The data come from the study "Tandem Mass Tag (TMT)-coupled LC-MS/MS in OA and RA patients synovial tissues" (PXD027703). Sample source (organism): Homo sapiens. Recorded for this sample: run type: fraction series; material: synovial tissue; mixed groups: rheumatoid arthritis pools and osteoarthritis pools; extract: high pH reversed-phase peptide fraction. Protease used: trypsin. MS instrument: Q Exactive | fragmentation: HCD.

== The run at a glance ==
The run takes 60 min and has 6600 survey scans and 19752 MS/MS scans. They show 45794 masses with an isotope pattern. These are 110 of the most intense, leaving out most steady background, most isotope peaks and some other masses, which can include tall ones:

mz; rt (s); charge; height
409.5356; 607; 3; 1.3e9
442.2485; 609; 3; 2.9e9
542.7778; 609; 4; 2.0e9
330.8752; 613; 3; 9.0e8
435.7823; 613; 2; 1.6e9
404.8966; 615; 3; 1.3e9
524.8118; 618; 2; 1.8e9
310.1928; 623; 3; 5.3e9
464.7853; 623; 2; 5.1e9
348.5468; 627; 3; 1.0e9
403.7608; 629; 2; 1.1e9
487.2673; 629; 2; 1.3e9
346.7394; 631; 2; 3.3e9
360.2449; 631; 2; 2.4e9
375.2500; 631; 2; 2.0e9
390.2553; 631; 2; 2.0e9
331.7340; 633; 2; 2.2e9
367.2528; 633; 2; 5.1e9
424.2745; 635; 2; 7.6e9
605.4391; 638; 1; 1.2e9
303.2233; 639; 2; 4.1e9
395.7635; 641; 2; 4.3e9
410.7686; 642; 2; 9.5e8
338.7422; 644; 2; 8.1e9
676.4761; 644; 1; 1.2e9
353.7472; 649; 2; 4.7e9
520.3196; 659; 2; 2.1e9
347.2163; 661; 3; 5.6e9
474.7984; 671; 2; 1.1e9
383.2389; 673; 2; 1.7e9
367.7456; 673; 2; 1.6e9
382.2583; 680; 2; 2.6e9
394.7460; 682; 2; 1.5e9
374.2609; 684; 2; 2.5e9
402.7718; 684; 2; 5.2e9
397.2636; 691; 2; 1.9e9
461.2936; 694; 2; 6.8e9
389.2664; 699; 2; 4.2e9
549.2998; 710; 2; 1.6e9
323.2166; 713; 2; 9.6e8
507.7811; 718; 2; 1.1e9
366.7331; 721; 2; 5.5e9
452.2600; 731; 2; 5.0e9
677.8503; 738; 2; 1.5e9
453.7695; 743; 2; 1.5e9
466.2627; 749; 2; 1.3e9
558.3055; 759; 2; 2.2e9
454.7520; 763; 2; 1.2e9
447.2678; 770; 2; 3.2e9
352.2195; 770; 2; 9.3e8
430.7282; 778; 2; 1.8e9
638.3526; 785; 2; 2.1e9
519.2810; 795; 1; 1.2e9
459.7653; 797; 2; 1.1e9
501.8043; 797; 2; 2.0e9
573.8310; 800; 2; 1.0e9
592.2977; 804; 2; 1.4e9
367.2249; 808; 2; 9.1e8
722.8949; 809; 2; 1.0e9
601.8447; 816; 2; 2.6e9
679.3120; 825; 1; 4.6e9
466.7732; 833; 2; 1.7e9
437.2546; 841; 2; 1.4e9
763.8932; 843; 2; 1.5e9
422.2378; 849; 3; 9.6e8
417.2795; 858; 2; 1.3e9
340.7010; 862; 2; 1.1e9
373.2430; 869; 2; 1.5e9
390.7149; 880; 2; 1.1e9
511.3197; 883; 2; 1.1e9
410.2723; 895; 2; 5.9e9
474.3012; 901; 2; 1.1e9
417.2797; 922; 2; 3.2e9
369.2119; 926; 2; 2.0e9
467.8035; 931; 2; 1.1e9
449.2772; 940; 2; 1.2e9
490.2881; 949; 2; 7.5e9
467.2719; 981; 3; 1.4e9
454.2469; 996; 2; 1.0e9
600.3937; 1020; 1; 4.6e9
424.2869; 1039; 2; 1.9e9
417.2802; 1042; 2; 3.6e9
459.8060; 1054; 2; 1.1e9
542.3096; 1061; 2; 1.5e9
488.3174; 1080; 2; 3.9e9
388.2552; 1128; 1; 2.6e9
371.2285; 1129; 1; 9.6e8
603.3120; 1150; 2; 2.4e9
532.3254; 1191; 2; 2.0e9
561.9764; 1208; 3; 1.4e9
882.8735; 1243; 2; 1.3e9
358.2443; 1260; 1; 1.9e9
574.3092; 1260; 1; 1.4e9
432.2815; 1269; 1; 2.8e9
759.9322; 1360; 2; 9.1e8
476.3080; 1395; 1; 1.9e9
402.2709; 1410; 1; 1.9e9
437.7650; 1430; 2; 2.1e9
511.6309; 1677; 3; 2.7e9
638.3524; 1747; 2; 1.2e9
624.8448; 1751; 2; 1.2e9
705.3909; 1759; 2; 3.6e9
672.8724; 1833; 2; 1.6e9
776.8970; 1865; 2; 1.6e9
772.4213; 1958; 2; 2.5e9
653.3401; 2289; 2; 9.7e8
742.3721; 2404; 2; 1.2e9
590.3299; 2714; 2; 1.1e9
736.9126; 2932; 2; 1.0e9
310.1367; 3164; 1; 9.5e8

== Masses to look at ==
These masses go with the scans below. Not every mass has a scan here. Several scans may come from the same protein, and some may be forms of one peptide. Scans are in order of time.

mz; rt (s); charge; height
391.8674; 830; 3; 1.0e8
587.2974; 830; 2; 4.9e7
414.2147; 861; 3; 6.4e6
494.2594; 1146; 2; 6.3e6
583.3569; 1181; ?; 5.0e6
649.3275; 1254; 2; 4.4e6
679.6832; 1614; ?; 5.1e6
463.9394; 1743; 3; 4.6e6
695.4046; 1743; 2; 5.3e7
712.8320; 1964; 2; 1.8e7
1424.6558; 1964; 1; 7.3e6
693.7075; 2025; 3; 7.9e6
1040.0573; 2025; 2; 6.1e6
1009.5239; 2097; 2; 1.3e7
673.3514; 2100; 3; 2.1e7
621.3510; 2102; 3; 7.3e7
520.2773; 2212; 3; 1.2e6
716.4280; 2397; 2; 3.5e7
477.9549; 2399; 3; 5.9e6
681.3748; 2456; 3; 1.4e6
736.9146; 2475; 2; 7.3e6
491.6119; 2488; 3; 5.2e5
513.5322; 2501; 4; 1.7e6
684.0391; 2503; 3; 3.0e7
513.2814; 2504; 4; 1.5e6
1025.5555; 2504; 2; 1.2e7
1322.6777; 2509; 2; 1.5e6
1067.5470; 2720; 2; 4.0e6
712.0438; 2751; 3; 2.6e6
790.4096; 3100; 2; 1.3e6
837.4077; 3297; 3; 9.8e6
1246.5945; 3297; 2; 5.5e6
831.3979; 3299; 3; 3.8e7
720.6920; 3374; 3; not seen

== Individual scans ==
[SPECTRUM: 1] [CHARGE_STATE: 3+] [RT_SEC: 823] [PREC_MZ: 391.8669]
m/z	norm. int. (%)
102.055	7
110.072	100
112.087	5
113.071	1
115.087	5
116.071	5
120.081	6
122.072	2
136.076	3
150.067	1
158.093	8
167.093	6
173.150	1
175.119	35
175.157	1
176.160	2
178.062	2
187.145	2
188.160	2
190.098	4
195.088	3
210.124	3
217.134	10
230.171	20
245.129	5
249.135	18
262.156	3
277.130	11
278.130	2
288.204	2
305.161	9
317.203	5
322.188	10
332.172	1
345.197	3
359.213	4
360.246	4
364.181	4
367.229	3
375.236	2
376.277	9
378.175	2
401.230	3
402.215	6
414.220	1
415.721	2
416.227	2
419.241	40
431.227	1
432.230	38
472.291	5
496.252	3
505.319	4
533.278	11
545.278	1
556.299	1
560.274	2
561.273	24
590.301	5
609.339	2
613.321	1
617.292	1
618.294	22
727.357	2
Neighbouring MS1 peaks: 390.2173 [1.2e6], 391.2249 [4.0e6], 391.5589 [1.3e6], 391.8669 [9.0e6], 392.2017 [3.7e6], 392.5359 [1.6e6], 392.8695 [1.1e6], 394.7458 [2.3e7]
Peptide candidates:
1. (tmt)-SDEGHPFR	confident
Source protein: Reticulon-4 (RTN4, Q9NQC3)
Identified fragments: 102.06 immonium E; 110.07 immonium H; 112.09 immonium R-NH3; 120.08 immonium F; 158.09 y1-NH3; 167.09 GH-CO internal; 175.12 y1; 195.09 GH internal; 210.12 y3^2; 217.13 PF-CO internal; 230.17 tag ion; 245.13 PF internal; 305.16 y2-NH3; 317.20 b1; 322.19 y2; 401.23 y3-H2O; 402.22 y3-NH3; 414.22 b2-H2O; 419.24 y3; 432.23 b2; 533.28 a3; 556.30 y4; 561.27 b3; 590.30 a4; 613.32 y5; 618.29 b4

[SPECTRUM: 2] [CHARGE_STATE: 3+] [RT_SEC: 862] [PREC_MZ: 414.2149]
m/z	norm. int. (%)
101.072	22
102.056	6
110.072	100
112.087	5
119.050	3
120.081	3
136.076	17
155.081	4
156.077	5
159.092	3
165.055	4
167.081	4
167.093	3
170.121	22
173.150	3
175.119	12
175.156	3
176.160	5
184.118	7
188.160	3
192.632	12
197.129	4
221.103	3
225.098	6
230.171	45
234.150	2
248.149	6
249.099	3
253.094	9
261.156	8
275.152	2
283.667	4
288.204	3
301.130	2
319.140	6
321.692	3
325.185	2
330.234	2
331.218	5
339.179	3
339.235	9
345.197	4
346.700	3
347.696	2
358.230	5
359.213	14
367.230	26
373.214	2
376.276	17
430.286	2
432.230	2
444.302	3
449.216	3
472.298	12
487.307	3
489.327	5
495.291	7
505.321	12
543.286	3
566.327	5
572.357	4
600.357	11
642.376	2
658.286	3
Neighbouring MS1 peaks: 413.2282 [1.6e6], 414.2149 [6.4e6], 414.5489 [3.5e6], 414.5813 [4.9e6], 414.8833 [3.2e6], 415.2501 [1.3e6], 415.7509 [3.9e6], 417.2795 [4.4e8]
Peptide candidates:
1. (tmt)-HQAQIDHY	fairly confident
Source protein: Reticulon-4 (RTN4, Q9NQC3)
Identified fragments: 101.07 immonium Q; 110.07 immonium H; 136.08 immonium Y; 184.12 b1^2; 230.17 tag ion; 248.15 b2^2; 275.15 b3-NH3^2; 283.67 b3^2; 301.13 y2-H2O; 319.14 y2; 339.24 a1; 347.70 b4^2; 367.23 b1; 495.29 b2; 566.33 b3; 658.29 y5-NH3

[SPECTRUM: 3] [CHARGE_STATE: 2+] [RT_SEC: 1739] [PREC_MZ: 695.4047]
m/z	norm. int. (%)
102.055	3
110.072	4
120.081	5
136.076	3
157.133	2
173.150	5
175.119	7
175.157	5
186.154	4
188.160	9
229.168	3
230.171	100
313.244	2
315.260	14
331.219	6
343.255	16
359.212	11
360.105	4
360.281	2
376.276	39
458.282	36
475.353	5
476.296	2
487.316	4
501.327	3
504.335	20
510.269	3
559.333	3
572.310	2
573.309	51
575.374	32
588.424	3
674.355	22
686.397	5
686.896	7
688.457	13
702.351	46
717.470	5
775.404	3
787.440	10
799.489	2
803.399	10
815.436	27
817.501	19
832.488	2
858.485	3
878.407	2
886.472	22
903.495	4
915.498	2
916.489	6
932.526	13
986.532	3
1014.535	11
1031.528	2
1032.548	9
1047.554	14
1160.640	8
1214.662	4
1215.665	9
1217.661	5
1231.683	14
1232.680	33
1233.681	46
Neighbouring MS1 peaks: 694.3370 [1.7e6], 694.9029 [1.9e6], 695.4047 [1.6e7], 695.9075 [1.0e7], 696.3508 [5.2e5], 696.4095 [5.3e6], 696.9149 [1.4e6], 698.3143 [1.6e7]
Peptide candidates:
1. (tmt)-LDDEIAQK(tmt)	confident
Source protein: Myosin-11 (MYH11, P35749)
Identified fragments: 102.06 immonium E; 230.17 tag ion; 315.26 a1; 343.26 b1; 360.11 DDE internal; 376.28 y1; 458.28 b2; 504.34 y2; 573.31 b3; 575.37 y3; 686.40 parent-H2O^2; 686.90 parent-NH3^2; 688.46 y4; 702.35 b4; 787.44 a5; 799.49 y5-H2O; 815.44 b5; 817.50 y5; 886.47 b6; 915.50 y6-NH3; 932.53 y6; 986.53 a7; 1014.54 b7; 1047.55 y7
Probably co-isolated: (tmt)-EVTDEIVK(tmt) (2+), giving 559.33 b3; 674.36 b4; 717.47 y4; 803.40 b5; 916.49 b6

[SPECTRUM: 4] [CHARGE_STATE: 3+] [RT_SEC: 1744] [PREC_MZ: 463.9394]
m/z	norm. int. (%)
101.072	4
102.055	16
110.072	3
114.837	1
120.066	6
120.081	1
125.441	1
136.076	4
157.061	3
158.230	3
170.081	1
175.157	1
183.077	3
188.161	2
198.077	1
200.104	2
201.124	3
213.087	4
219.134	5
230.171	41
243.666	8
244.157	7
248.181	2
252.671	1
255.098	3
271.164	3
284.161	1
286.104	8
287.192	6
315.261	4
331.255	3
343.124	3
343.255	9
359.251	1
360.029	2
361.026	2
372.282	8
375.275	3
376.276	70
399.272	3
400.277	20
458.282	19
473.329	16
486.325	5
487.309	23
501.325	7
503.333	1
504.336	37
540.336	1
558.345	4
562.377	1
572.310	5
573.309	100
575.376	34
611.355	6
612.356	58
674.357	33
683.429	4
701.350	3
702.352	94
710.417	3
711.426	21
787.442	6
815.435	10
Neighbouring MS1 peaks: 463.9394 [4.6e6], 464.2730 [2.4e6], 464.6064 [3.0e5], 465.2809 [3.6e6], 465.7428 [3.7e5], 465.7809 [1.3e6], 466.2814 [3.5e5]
Same neutral mass as scan 3, in a different charge state and at about the same time. The peaks in common include that scan's b1, b2, b3, b4, b5, y1, y2 and y3.
Peptide candidates:
1. (tmt)-LDDEIAQK(tmt)	confident
Source protein: Myosin-11 (MYH11, P35749)
Identified fragments: 101.07 immonium Q; 102.06 immonium E; 200.10 AQ internal; 230.17 tag ion; 244.16 y2-NH3^2; 252.67 y2^2; 315.26 a1; 343.26 b1; 359.25 y1-NH3; 376.28 y1; 458.28 b2; 486.33 y2-H2O; 487.31 y2-NH3; 504.34 y2; 558.35 y3-NH3; 573.31 b3; 575.38 y3; 674.36 a4; 702.35 b4; 787.44 a5; 815.44 b5

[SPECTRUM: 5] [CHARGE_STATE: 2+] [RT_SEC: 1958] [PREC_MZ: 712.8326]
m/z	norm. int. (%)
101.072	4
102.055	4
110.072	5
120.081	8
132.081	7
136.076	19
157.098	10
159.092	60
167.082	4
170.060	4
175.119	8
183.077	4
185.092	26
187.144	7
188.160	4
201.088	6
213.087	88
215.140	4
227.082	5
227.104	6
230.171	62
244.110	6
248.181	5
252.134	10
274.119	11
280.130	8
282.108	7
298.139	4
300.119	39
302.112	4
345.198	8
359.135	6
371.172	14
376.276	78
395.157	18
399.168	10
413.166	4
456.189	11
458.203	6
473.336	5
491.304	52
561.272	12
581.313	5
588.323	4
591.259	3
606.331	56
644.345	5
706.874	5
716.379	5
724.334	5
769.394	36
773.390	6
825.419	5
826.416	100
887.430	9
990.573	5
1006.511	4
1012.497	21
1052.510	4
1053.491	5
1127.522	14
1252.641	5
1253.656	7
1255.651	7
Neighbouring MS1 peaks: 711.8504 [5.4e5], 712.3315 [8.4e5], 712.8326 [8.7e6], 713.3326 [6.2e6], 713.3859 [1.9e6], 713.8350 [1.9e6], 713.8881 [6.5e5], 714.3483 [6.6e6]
Peptide candidates:
1. (ac)-ASPDWGYDDK(tmt)	confident
Source protein: Carbonic anhydrase 1 (CA1, P00915)
Identified fragments: 136.08 immonium Y; 157.10 SP-CO internal; 159.09 immonium W; 167.08 SP-H2O internal; 183.08 b2-H2O; 185.09 SP internal; 201.09 b2; 213.09 PD internal; 230.17 tag ion; 244.11 WG internal; 274.12 DW-CO internal; 280.13 b3-H2O; 282.11 SPD-H2O internal; 298.14 b3; 300.12 SPD internal; 302.11 DW internal; 359.14 DWG internal; 376.28 y1; 395.16 b4-H2O; 399.17 PDW internal; 413.17 b4; 456.19 PDWG internal; 491.30 y2; 588.32 y3-H2O; 606.33 y3; 769.39 y4; 826.42 y5; 1012.50 y6; 1127.52 y7

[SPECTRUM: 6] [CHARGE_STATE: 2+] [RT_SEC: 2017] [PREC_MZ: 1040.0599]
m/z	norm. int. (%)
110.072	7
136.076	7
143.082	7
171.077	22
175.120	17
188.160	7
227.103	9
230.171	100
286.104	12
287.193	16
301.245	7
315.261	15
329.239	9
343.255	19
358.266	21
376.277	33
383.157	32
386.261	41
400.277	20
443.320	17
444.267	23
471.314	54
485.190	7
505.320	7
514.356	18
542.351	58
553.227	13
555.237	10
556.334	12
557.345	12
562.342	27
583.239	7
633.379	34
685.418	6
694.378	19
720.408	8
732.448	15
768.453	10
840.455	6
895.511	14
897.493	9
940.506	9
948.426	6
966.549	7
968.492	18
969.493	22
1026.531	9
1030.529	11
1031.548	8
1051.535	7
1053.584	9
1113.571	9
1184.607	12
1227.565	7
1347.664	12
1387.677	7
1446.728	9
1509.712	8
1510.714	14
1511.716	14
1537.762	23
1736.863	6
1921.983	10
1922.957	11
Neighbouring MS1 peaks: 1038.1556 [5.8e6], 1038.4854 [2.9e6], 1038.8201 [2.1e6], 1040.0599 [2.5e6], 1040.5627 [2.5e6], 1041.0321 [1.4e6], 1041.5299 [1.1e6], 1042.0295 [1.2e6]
Peptide candidates:
1. (tmt)-LGAAPEEESAYVAGEK(tmt)	confident
Source protein: NSFL1 cofactor p47 (NSFL1C, Q9UNZ2)
Identified fragments: 136.08 immonium Y; 143.08 AA internal; 227.10 PE internal; 230.17 tag ion; 315.26 a1; 343.26 b1; 358.27 y1-H2O; 376.28 y1; 400.28 b2; 443.32 a3; 471.31 b3; 485.19 PEEE internal; 505.32 y2; 514.36 a4; 542.35 b4; 562.34 y3; 633.38 y4; 732.45 y5; 768.45 b6; 895.51 y6; 897.49 b7; 966.55 y7; 1026.53 b8; 1031.55 parent-NH3^2; 1053.58 y8; 1113.57 b9; 1184.61 b10; 1347.66 b11; 1446.73 b12; 1537.76 y12; 1736.86 y15
Probably co-isolated: (tmt)-VDIQTEDLEDGTC(cam)K(tmt) (2+), giving 444.27 b2; 694.38 y4; 1030.53 b7; 1051.54 y7; 1387.68 b10

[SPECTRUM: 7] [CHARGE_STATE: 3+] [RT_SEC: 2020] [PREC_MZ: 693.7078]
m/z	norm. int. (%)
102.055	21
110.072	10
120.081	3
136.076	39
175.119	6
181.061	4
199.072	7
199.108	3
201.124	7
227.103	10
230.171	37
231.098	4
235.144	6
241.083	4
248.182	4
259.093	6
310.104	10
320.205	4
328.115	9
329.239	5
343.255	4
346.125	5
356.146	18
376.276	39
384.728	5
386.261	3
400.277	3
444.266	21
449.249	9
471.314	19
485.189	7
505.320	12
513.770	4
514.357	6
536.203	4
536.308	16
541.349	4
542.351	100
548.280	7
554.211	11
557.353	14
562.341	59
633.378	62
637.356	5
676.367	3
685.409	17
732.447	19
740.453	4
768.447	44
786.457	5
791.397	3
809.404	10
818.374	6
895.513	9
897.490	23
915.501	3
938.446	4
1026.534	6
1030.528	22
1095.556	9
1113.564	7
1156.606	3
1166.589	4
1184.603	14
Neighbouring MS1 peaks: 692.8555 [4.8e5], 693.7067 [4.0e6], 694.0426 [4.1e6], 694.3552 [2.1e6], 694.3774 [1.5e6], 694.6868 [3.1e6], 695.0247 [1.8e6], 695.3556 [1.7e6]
The same neutral mass as scan 6, in a different charge state and at about the same time. Shared peaks include scan 6's b9, b10, y1, y2, y3, y4, y5 and y6.
Peptide candidates:
1. (tmt)-LGAAPEEESAYVAGEK(tmt)	confident
Source protein: NSFL1 cofactor p47 (NSFL1C, Q9UNZ2)
Identified fragments: 102.06 immonium E; 136.08 immonium Y; 199.11 PE-CO internal; 227.10 PE internal; 230.17 tag ion; 231.10 EE-CO internal; 241.08 EE-H2O internal; 259.09 EE internal; 328.12 EES-H2O internal; 343.26 b1; 346.13 EES internal; 356.15 PEE internal; 376.28 y1; 400.28 b2; 471.31 b3; 485.19 PEEE internal; 505.32 y2; 514.36 a4; 542.35 b4; 562.34 y3; 633.38 y4; 732.45 y5; 740.45 a6; 768.45 b6; 895.51 y6; 897.49 b7; 1026.53 b8; 1095.56 b9-H2O; 1113.56 b9; 1156.61 a10; 1166.59 b10-H2O; 1184.60 b10

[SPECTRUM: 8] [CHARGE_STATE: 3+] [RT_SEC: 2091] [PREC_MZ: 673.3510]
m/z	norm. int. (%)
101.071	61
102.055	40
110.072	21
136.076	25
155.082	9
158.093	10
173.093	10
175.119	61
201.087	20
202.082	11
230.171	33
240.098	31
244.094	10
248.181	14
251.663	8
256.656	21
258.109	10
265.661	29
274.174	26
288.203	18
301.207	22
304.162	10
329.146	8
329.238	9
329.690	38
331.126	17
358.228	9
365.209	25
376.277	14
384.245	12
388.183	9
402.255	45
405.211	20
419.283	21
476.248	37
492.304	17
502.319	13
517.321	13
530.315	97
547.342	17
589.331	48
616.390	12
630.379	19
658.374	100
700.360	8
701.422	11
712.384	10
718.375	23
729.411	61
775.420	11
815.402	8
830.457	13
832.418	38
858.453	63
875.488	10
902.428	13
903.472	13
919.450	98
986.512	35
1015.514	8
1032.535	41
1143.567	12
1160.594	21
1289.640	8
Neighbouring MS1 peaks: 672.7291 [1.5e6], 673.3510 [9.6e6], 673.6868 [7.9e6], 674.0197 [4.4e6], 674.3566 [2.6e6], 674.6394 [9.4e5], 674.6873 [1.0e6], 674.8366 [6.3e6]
Peptide candidates:
1. (tmt)-ATQQAEQLSNELATER	confident
Source protein: Myosin-11 (MYH11, P35749)
Identified fragments: 101.07 immonium Q; 102.06 immonium E; 155.08 AT-H2O internal; 158.09 y1-NH3; 173.09 AT internal; 175.12 y1; 201.09 AE internal; 202.08 SN internal; 230.17 tag ion; 240.10 EQ-H2O internal; 244.09 NE internal; 258.11 EQ internal; 301.21 b1; 304.16 y2; 329.15 QAE internal; 331.13 SNE internal; 384.25 b2-H2O; 388.18 y3-NH3; 402.26 b2; 405.21 y3; 476.25 y4; 502.32 a3; 530.32 b3; 589.33 y5; 630.38 a4; 658.37 b4; 700.36 y6-H2O; 712.38 b5-NH3; 718.38 y6; 729.41 b5; 830.46 a6; 832.42 y7; 858.45 b6; 902.43 y8-NH3; 919.45 y8; 986.51 b7; 1015.51 y9-NH3; 1032.54 y9; 1143.57 y10-NH3; 1160.59 y10; 1289.64 y11

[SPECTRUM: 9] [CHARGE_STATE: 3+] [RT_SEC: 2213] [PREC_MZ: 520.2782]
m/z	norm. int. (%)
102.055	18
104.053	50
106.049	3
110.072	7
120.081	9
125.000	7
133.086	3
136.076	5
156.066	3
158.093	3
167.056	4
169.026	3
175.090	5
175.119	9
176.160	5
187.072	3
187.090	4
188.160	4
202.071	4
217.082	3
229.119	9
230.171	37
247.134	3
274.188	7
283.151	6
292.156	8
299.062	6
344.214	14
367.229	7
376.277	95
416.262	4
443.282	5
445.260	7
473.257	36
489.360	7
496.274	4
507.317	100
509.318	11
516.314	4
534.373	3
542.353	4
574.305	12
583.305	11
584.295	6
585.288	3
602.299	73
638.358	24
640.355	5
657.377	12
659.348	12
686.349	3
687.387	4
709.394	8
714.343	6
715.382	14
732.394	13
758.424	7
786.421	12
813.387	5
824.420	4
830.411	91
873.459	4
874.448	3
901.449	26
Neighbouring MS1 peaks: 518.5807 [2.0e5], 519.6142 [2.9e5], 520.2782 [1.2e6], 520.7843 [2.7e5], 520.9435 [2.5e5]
Peptide candidates:
1. (tmt)-HESMISELEVR	confident
Source protein: Myosin-11 (MYH11, P35749)
Identified fragments: 102.06 immonium E; 104.05 immonium M; 110.07 immonium H; 158.09 y1-NH3; 175.12 y1; 230.17 tag ion; 274.19 y2; 283.15 b3-H2O^2; 292.16 b3^2; 367.23 b1; 496.27 b2; 516.31 y4; 583.31 b3; 686.35 a4; 714.34 b4; 732.39 y6

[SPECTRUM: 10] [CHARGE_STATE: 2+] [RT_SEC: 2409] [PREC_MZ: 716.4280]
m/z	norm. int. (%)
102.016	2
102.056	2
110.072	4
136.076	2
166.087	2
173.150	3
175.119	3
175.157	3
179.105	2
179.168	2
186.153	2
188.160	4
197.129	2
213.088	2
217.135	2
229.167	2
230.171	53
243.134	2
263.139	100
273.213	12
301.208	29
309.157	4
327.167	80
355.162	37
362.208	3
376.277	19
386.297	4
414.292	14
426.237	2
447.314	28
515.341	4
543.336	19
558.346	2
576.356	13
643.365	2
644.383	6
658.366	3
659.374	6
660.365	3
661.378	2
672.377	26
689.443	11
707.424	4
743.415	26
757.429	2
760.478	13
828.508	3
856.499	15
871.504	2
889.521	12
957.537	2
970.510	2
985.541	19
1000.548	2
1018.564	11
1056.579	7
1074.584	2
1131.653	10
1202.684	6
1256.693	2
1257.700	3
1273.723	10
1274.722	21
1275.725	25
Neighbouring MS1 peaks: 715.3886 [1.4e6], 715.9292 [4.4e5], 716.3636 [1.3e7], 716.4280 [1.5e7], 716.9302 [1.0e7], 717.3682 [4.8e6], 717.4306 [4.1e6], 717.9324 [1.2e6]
Peptide candidates:
1. (tmt)-ALEEALEAK(tmt)	confident
Source protein: Myosin-11 (MYH11, P35749) (or a close relative)
Identified fragments: 102.06 immonium E; 230.17 tag ion; 243.13 LE internal; 273.21 a1; 301.21 b1; 376.28 y1; 386.30 a2; 414.29 b2; 447.31 y2; 515.34 a3; 543.34 b3; 558.35 y3-H2O; 576.36 y3; 644.38 a4; 672.38 b4; 689.44 y4; 707.42 parent-H2O^2; 743.42 b5; 760.48 y5; 828.51 a6; 856.50 b6; 871.50 y6-H2O; 889.52 y6; 985.54 b7; 1000.55 y7-H2O; 1018.56 y7; 1056.58 b8; 1131.65 y8

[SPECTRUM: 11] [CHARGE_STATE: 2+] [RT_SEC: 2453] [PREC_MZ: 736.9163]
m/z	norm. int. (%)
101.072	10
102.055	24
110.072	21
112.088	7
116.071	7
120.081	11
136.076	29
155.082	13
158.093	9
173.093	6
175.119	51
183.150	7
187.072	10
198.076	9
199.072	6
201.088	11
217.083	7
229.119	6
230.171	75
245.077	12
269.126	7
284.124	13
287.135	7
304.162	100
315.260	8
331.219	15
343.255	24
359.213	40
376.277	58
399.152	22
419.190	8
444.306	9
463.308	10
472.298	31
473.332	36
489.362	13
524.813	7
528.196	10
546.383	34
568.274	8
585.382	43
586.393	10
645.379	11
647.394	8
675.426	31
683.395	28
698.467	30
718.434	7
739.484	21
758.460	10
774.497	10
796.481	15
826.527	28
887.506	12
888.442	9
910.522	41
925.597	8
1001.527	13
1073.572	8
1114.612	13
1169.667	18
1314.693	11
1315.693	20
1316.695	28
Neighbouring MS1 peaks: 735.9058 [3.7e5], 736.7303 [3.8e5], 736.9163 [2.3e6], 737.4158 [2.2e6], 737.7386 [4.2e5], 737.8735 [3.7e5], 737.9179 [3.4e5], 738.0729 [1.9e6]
Peptide candidates:
1. (tmt)-EILLQVEDER	confident
Source protein: Myosin-11 (MYH11, P35749)
Identified fragments: 101.07 immonium Q; 102.06 immonium E; 112.09 immonium R-NH3; 158.09 y1-NH3; 175.12 y1; 230.17 tag ion; 287.14 y2-NH3; 304.16 y2; 331.22 a1; 359.21 b1; 419.19 y3; 444.31 a2; 472.30 b2; 585.38 b3; 698.47 b4; 826.53 b5; 888.44 y7; 925.60 b6; 1001.53 y8; 1114.61 y9; 1169.67 b8

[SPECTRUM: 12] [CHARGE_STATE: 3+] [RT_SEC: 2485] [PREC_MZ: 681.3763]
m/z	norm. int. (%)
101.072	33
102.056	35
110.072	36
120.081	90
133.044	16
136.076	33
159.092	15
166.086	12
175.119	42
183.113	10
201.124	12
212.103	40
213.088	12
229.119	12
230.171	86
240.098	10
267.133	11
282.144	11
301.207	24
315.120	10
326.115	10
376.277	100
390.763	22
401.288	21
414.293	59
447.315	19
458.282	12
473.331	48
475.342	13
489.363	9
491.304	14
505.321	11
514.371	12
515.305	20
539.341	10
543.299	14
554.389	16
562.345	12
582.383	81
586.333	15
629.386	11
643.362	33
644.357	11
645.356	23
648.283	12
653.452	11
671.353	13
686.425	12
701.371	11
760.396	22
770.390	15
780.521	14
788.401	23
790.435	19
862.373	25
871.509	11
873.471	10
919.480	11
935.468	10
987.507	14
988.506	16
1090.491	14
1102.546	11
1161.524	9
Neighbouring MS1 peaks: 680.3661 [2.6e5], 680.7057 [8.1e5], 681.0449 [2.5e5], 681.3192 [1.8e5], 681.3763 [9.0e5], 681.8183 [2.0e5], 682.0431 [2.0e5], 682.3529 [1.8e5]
Peptide candidates:
1. (tmt)-SPEQQETVLDGN(deam)LIIR	tentative
2. (tmt)-SPEQQETVLDGNLIIR at M+1	doubtful
The 1 Da shift has two readings: isotope or deamidation.
Source protein: Inter-alpha-trypsin inhibitor heavy chain H4 (ITIH4, Q14624), if the peptide is right
Identified fragments (top candidate): 101.07 immonium Q; 102.06 immonium E; 175.12 y1; 230.17 tag ion; 401.29 y3; 514.37 y4; 515.31 a3; 543.30 b3; 643.36 a4; 671.35 b4; 686.43 y6

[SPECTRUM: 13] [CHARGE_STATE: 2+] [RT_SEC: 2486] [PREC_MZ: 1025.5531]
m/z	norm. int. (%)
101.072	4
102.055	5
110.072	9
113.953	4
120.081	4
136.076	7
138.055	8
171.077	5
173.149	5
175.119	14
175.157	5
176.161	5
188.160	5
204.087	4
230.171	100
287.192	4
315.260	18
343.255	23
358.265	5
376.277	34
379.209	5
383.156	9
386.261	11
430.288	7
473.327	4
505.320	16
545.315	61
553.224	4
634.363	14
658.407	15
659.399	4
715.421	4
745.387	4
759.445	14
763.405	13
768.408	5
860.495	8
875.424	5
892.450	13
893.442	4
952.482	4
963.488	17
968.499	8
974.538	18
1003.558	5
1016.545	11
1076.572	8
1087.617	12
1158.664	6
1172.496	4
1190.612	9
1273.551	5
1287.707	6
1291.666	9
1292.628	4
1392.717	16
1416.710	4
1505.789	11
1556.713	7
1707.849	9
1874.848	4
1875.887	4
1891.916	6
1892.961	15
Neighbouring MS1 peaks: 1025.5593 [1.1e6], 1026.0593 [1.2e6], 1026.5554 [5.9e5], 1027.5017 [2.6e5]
Peptide candidates:
1. (tmt)-ISDLTTNLAEEEEK(tmt)	confident
Source protein: Myosin-11 (MYH11, P35749)
Identified fragments: 102.06 immonium E; 230.17 tag ion; 315.26 a1; 343.26 b1; 358.27 y1-H2O; 376.28 y1; 430.29 b2; 505.32 y2; 545.32 b3; 634.36 y3; 759.45 b5; 763.41 y4; 860.50 b6; 875.42 y5-NH3; 892.45 y5; 963.49 y6; 974.54 b7; 1016.55 parent-H2O^2; 1076.57 y7; 1087.62 b8; 1158.66 b9; 1190.61 y8; 1287.71 b10; 1291.67 y9; 1392.72 y10; 1505.79 y11; 1707.85 y13

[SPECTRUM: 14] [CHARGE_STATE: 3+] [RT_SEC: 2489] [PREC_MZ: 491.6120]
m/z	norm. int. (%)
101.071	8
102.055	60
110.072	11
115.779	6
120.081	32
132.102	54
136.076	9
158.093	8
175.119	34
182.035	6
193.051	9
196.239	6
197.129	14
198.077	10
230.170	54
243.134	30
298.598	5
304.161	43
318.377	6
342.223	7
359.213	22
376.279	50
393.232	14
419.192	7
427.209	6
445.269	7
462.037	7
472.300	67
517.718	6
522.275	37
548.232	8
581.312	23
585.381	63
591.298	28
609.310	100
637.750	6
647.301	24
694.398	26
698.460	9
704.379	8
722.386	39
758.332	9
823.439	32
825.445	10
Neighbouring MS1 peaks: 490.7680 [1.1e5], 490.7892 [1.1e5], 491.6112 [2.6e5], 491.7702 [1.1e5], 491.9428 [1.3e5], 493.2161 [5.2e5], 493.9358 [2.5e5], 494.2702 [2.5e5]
Same neutral mass as scan 11, at another charge. Shared peaks include that scan's b1, b2, b3, b4, y1, y2 and y3.
Peptide candidates:
1. (tmt)-EILLQVEDER	confident
Source protein: Myosin-11 (MYH11, P35749)
Identified fragments: 101.07 immonium Q; 102.06 immonium E; 158.09 y1-NH3; 175.12 y1; 230.17 tag ion; 304.16 y2; 359.21 b1; 419.19 y3; 472.30 b2; 548.23 y4; 585.38 b3; 647.30 y5; 698.46 b4; 758.33 y6-NH3

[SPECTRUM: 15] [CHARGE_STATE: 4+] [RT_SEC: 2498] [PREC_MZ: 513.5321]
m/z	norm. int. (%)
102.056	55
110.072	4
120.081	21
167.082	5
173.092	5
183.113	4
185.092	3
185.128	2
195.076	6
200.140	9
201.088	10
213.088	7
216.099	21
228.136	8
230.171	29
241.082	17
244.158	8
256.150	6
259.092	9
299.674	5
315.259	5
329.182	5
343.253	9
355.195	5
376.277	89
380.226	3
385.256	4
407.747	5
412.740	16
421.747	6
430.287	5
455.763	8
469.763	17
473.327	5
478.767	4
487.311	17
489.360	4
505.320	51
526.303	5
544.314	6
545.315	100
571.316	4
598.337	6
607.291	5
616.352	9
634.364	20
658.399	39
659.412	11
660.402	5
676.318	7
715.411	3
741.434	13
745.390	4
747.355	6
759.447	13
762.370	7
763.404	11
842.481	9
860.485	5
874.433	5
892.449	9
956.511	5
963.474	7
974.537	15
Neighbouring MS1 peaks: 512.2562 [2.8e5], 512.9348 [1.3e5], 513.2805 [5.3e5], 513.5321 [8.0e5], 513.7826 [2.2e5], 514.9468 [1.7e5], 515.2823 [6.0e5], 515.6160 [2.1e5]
Peptide candidates:
1. (tmt)-ISDLTTNLAEEEEK(tmt) at M+1	confident
Source protein: Myosin-11 (MYH11, P35749)
Identified fragments: 102.06 immonium E; 173.09 AE-CO internal; 185.13 LA internal; 200.14 NL-CO internal; 201.09 AE internal; 216.10 TN internal; 228.14 NL internal; 230.17 tag ion; 241.08 EE-H2O internal; 244.16 y2-H2O^2; 259.09 EE internal; 315.26 a1; 329.18 TNL internal; 343.25 b1; 376.28 y1; 430.29 b2; 487.31 y2-H2O; 505.32 y2; 545.32 b3; 616.35 y3-H2O; 634.36 y3; 658.40 b4; 741.43 b5-H2O; 745.39 y4-H2O; 759.45 b5; 763.40 y4; 842.48 b6-H2O; 874.43 y5-H2O; 892.45 y5; 974.54 b7

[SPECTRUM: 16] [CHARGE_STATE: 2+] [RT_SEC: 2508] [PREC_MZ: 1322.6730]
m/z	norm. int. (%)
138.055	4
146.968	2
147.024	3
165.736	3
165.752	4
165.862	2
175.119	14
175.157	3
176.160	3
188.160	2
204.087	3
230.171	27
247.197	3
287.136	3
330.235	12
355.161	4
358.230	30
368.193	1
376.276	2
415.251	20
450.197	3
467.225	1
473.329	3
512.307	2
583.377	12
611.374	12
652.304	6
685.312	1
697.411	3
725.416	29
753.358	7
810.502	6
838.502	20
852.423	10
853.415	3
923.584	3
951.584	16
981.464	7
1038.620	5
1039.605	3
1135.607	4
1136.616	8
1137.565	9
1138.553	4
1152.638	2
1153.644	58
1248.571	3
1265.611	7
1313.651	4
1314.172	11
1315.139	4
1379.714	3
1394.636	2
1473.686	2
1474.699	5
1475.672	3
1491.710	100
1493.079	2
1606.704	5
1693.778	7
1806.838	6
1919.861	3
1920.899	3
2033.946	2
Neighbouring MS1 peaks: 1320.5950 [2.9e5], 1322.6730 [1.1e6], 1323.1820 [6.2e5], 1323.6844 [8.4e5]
Peptide candidates:
1. (tmt)-QGPVNLLSDPEQGVEVTGQYER	confident
Source protein: Inter-alpha-trypsin inhibitor heavy chain H4 (ITIH4, Q14624)
Identified fragments: 175.12 y1; 230.17 tag ion; 287.14 y2-NH3; 330.24 a1; 355.16 PEQ internal; 358.23 b1; 368.19 GPVN internal; 415.25 b2; 450.20 y3-NH3; 467.23 y3; 512.31 b3; 583.38 a4; 611.37 b4; 652.30 y5; 725.42 b5; 753.36 y6; 810.50 a6; 838.50 b6; 852.42 y7; 923.58 a7; 951.58 b7; 981.46 y8; 1038.62 b8; 1136.62 b9-NH3; 1137.57 y10; 1153.64 b9; 1248.57 y11-NH3; 1265.61 y11; 1313.65 parent-H2O^2; 1314.17 parent-NH3^2; 1394.64 y12; 1473.69 y13-H2O; 1474.70 y13-NH3; 1491.71 y13; 1693.78 y15; 1806.84 y16

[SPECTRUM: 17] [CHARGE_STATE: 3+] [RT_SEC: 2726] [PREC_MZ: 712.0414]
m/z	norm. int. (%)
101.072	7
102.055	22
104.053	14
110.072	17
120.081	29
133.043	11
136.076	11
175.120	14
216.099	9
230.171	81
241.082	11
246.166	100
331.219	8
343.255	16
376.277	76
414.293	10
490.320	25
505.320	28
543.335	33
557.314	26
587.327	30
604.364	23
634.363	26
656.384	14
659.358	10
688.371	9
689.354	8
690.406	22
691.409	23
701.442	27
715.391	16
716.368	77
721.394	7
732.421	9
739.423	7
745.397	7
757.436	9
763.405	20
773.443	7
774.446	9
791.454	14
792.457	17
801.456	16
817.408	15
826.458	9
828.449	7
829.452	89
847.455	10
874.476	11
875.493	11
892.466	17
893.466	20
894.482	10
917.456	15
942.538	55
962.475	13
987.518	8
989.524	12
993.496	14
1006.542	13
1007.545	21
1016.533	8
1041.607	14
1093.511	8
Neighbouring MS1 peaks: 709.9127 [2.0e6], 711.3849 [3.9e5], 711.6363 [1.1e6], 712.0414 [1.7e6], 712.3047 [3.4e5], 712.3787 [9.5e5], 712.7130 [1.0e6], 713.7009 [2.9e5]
Peptide candidates:
1. (tmt)-LEDEILVMDDQNNK(tmt)	confident
Source protein: Myosin-11 (MYH11, P35749)
Identified fragments: 101.07 immonium Q; 102.06 immonium E; 104.05 immonium M; 230.17 tag ion; 343.26 b1; 376.28 y1; 490.32 y2; 587.33 b3; 604.36 y3; 688.37 a4; 715.39 y4-NH3; 716.37 b4; 732.42 y4; 801.46 a5; 829.45 b5; 847.46 y5; 942.54 b6; 962.48 y6; 1041.61 b7; 1093.51 y7

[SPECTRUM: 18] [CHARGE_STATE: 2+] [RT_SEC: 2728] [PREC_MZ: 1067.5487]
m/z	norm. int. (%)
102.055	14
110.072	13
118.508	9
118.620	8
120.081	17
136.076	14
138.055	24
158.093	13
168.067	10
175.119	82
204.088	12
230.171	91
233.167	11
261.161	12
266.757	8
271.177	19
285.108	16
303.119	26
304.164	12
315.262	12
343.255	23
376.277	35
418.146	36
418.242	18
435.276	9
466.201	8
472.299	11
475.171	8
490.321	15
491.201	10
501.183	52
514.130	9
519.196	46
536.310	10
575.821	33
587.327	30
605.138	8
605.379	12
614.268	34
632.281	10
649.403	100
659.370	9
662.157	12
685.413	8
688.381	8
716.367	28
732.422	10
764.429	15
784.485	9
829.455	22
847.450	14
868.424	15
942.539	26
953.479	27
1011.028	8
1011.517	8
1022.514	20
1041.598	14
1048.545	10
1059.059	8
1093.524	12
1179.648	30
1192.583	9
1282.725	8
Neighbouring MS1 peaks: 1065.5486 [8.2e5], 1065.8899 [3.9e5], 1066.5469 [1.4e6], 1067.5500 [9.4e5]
Same neutral mass as scan 17, in a different charge state and at about the same time. The peaks in common include scan 17's b5, b6, b7, y1, y2, y4, y5 and y7.
Peptide candidates:
1. (tmt)-LEDEILVMDDQNNK(tmt)	fairly confident
Source protein: Myosin-11 (MYH11, P35749)
Identified fragments: 102.06 immonium E; 230.17 tag ion; 315.26 a1; 343.26 b1; 376.28 y1; 472.30 b2; 490.32 y2; 587.33 b3; 716.37 b4; 732.42 y4; 829.46 b5; 847.45 y5; 942.54 b6; 1041.60 b7; 1059.06 parent-NH3^2; 1093.52 y7; 1192.58 y8

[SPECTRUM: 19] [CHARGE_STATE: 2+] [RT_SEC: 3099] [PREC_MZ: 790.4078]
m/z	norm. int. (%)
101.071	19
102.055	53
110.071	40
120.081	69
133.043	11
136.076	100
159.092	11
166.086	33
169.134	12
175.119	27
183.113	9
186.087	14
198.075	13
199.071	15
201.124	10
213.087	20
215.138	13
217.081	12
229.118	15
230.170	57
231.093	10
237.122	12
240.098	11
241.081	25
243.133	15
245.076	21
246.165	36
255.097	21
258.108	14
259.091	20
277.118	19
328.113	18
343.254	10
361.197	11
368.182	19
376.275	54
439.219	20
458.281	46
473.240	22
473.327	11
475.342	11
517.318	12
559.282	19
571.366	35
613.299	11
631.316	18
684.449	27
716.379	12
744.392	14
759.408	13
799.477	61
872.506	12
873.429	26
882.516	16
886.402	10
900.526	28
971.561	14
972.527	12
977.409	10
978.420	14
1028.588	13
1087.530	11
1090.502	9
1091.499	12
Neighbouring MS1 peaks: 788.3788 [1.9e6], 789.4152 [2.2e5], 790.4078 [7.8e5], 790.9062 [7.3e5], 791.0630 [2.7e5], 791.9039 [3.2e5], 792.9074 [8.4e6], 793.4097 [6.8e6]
Peptide candidates:
1. (tmt)-LDILDTAGQEEF	confident
Source protein: Ras-related protein R-Ras2 (RRAS2, P62070) (or a close relative)
Identified fragments: 101.07 immonium Q; 102.06 immonium E; 120.08 immonium F; 166.09 y1; 230.17 tag ion; 277.12 y2-H2O; 343.25 b1; 458.28 b2; 571.37 b3; 684.45 b4; 799.48 b5; 882.52 b6-H2O; 900.53 b6; 971.56 b7; 1028.59 b8

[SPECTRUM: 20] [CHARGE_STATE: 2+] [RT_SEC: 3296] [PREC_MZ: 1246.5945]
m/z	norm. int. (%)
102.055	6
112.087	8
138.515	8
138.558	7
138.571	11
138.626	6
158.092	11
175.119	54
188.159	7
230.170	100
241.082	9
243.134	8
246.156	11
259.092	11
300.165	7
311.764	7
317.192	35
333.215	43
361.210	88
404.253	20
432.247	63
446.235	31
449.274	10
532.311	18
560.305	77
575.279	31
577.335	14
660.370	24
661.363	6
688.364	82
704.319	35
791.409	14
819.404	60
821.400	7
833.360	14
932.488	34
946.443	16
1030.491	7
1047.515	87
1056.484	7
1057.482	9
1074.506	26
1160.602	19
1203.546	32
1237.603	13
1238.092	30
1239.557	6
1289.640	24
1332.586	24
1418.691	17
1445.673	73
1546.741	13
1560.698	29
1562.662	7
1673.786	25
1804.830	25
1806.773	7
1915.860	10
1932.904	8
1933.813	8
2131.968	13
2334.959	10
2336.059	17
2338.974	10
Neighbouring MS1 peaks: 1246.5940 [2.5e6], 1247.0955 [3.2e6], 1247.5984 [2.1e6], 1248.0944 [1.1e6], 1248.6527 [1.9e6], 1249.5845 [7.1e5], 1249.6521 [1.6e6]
Peptide candidates:
1. (tmt)-MAQQMLDLEEQLEEEEAAR	confident
Source protein: Myosin-11 (MYH11, P35749)
Identified fragments: 102.06 immonium E; 112.09 immonium R-NH3; 158.09 y1-NH3; 175.12 y1; 230.17 tag ion; 241.08 EE-H2O internal; 243.13 LE internal; 246.16 y2; 259.09 EE internal; 300.17 y3-NH3; 317.19 y3; 333.22 a1; 361.21 b1; 404.25 a2; 432.25 b2; 446.24 y4; 532.31 a3; 560.31 b3; 575.28 y5; 660.37 a4; 688.36 b4; 704.32 y6; 791.41 a5; 819.40 b5; 833.36 y7; 932.49 b6; 946.44 y8; 1030.49 b7-NH3; 1047.52 b7; 1057.48 y9-NH3; 1074.51 y9; 1160.60 b8; 1203.55 y10; 1289.64 b9; 1332.59 y11; 1418.69 b10; 1445.67 y12; 1546.74 b11; 1560.70 y13; 1673.79 y14; 1804.83 y15; 1915.86 y16-NH3; 2131.97 y18

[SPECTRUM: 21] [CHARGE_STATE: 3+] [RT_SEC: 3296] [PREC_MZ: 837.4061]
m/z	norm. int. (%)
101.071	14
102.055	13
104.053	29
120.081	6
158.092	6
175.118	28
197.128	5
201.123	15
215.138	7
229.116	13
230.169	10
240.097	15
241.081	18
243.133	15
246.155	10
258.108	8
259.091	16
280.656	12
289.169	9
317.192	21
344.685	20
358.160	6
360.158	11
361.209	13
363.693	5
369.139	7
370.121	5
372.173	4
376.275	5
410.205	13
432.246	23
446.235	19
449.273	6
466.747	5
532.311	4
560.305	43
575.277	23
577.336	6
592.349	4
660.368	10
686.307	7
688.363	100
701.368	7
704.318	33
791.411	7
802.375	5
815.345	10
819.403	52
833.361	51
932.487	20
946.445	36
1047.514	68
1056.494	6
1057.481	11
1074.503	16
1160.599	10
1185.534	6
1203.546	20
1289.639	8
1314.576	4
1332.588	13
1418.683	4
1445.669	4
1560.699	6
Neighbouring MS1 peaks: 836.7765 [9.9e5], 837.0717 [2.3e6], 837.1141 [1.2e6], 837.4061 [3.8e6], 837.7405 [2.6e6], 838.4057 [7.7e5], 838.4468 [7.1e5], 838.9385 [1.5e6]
Peptide candidates:
1. (tmt)-MAQQM(ox)LDLEEQLEEEEAAR at M+2	confident
Source protein: Myosin-11 (MYH11, P35749)
Identified fragments: 101.07 immonium Q; 102.06 immonium E; 104.05 immonium M; 158.09 y1-NH3; 175.12 y1; 201.12 LD-CO internal; 215.14 LE-CO internal; 229.12 LD internal; 230.17 tag ion; 240.10 EQ-H2O internal; 241.08 EE-H2O internal; 243.13 LE internal; 246.16 y2; 258.11 EQ internal; 259.09 EE internal; 317.19 y3; 358.16 DLE internal; 361.21 b1; 372.17 LEE internal; 432.25 b2; 446.24 y4; 532.31 a3; 560.31 b3; 575.28 y5; 660.37 a4; 686.31 y6-H2O; 688.36 b4; 704.32 y6; 815.35 y7-H2O; 833.36 y7; 946.45 y8; 1056.49 y9-H2O; 1057.48 y9-NH3; 1074.50 y9; 1185.53 y10-H2O; 1203.55 y10; 1314.58 y11-H2O; 1332.59 y11; 1445.67 y12; 1560.70 y13

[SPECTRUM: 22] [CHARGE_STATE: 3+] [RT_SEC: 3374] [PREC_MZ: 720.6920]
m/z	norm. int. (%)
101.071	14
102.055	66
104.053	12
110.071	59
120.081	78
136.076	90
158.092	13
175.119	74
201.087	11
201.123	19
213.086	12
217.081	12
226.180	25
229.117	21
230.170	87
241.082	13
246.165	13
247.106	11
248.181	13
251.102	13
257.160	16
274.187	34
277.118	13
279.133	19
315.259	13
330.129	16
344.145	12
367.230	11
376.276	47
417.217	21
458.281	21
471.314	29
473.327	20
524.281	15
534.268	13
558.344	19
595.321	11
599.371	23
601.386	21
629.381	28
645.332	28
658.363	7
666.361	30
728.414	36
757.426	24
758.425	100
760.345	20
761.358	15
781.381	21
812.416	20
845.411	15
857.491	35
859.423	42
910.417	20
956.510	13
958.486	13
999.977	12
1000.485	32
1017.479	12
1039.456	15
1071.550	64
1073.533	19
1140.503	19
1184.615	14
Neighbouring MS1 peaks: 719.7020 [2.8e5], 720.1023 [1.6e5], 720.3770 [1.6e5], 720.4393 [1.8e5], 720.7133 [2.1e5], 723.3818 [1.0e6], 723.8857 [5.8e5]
Peptide candidates:
1. (tmt)-GAISAEVYTEEDAASYVR	confident
Source protein: cAMP-dependent protein kinase type I-alpha regulatory subunit (PRKAR1A, P10644)
Identified fragments: 102.06 immonium E; 136.08 immonium Y; 158.09 y1-NH3; 175.12 y1; 230.17 tag ion; 257.16 y2-NH3; 274.19 y2; 471.31 b3; 524.28 y4; 558.34 b4; 595.32 y5; 601.39 a5; 629.38 b5; 666.36 y6; 758.43 b6; 781.38 y7; 857.49 b7; 910.42 y8; 1039.46 y9; 1140.50 y10

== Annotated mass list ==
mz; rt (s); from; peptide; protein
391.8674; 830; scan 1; (tmt)-SDEGHPFR; RTN4
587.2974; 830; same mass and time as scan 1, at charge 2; (tmt)-SDEGHPFR; RTN4
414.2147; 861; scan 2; (tmt)-HQAQIDHY; RTN4
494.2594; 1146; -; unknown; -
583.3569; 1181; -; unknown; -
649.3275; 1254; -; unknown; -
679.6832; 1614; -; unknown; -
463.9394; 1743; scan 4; (tmt)-LDDEIAQK(tmt); MYH11
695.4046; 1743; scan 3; (tmt)-LDDEIAQK(tmt); MYH11
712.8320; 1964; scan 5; (ac)-ASPDWGYDDK(tmt); CA1
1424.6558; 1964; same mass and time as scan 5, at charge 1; (ac)-ASPDWGYDDK(tmt); CA1
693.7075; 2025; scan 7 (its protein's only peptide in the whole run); (tmt)-LGAAPEEESAYVAGEK(tmt); NSFL1C (rests on one peptide)
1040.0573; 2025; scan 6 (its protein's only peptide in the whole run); (tmt)-LGAAPEEESAYVAGEK(tmt); NSFL1C (rests on one peptide)
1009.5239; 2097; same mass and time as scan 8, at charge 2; (tmt)-ATQQAEQLSNELATER; MYH11
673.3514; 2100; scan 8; (tmt)-ATQQAEQLSNELATER; MYH11
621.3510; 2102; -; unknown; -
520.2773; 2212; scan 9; (tmt)-HESMISELEVR; MYH11
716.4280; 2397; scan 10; (tmt)-ALEEALEAK(tmt); MYH11 (or a close relative)
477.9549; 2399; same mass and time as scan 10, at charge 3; (tmt)-ALEEALEAK(tmt); MYH11 (or a close relative)
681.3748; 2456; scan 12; (tmt)-SPEQQETVLDGN(deam)LIIR (only a guess); ITIH4, if the peptide is right
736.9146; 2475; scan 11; (tmt)-EILLQVEDER; MYH11
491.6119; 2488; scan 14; (tmt)-EILLQVEDER; MYH11
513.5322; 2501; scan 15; (tmt)-ISDLTTNLAEEEEK(tmt) at M+1; MYH11
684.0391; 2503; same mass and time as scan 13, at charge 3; (tmt)-ISDLTTNLAEEEEK(tmt); MYH11
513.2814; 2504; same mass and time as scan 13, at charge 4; (tmt)-ISDLTTNLAEEEEK(tmt); MYH11
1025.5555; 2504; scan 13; (tmt)-ISDLTTNLAEEEEK(tmt); MYH11
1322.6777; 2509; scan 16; (tmt)-QGPVNLLSDPEQGVEVTGQYER; ITIH4
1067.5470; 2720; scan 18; (tmt)-LEDEILVMDDQNNK(tmt); MYH11
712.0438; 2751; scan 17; (tmt)-LEDEILVMDDQNNK(tmt); MYH11
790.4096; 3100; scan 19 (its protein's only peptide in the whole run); (tmt)-LDILDTAGQEEF; RRAS2 (or a close relative) (rests on one peptide)
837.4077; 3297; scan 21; (tmt)-MAQQM(ox)LDLEEQLEEEEAAR at M+2; MYH11
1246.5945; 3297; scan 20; (tmt)-MAQQMLDLEEQLEEEEAAR; MYH11
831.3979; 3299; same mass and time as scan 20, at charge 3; (tmt)-MAQQMLDLEEQLEEEEAAR; MYH11
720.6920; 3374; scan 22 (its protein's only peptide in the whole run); (tmt)-GAISAEVYTEEDAASYVR; PRKAR1A (rests on one peptide)

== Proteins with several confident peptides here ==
- Scans 1 and 2: 2 peptides of Reticulon-4 (RTN4, Q9NQC3). These scans cover residues 1067-1074 and 1158-1165 of its 1192 residues.
- Scans 3, 4, 8, 9, 10, 11, 13, 14, 15, 17, 18, 20 and 21: 8 peptides of Myosin-11 (MYH11, P35749). These scans cover residues 948-966, 983-996, 1008-1021, 1032-1042, 1099-1106, 1491-1499, 1762-1777 and 1853-1862 of its 1972 residues. 1 of the peptides could also come from a close relative.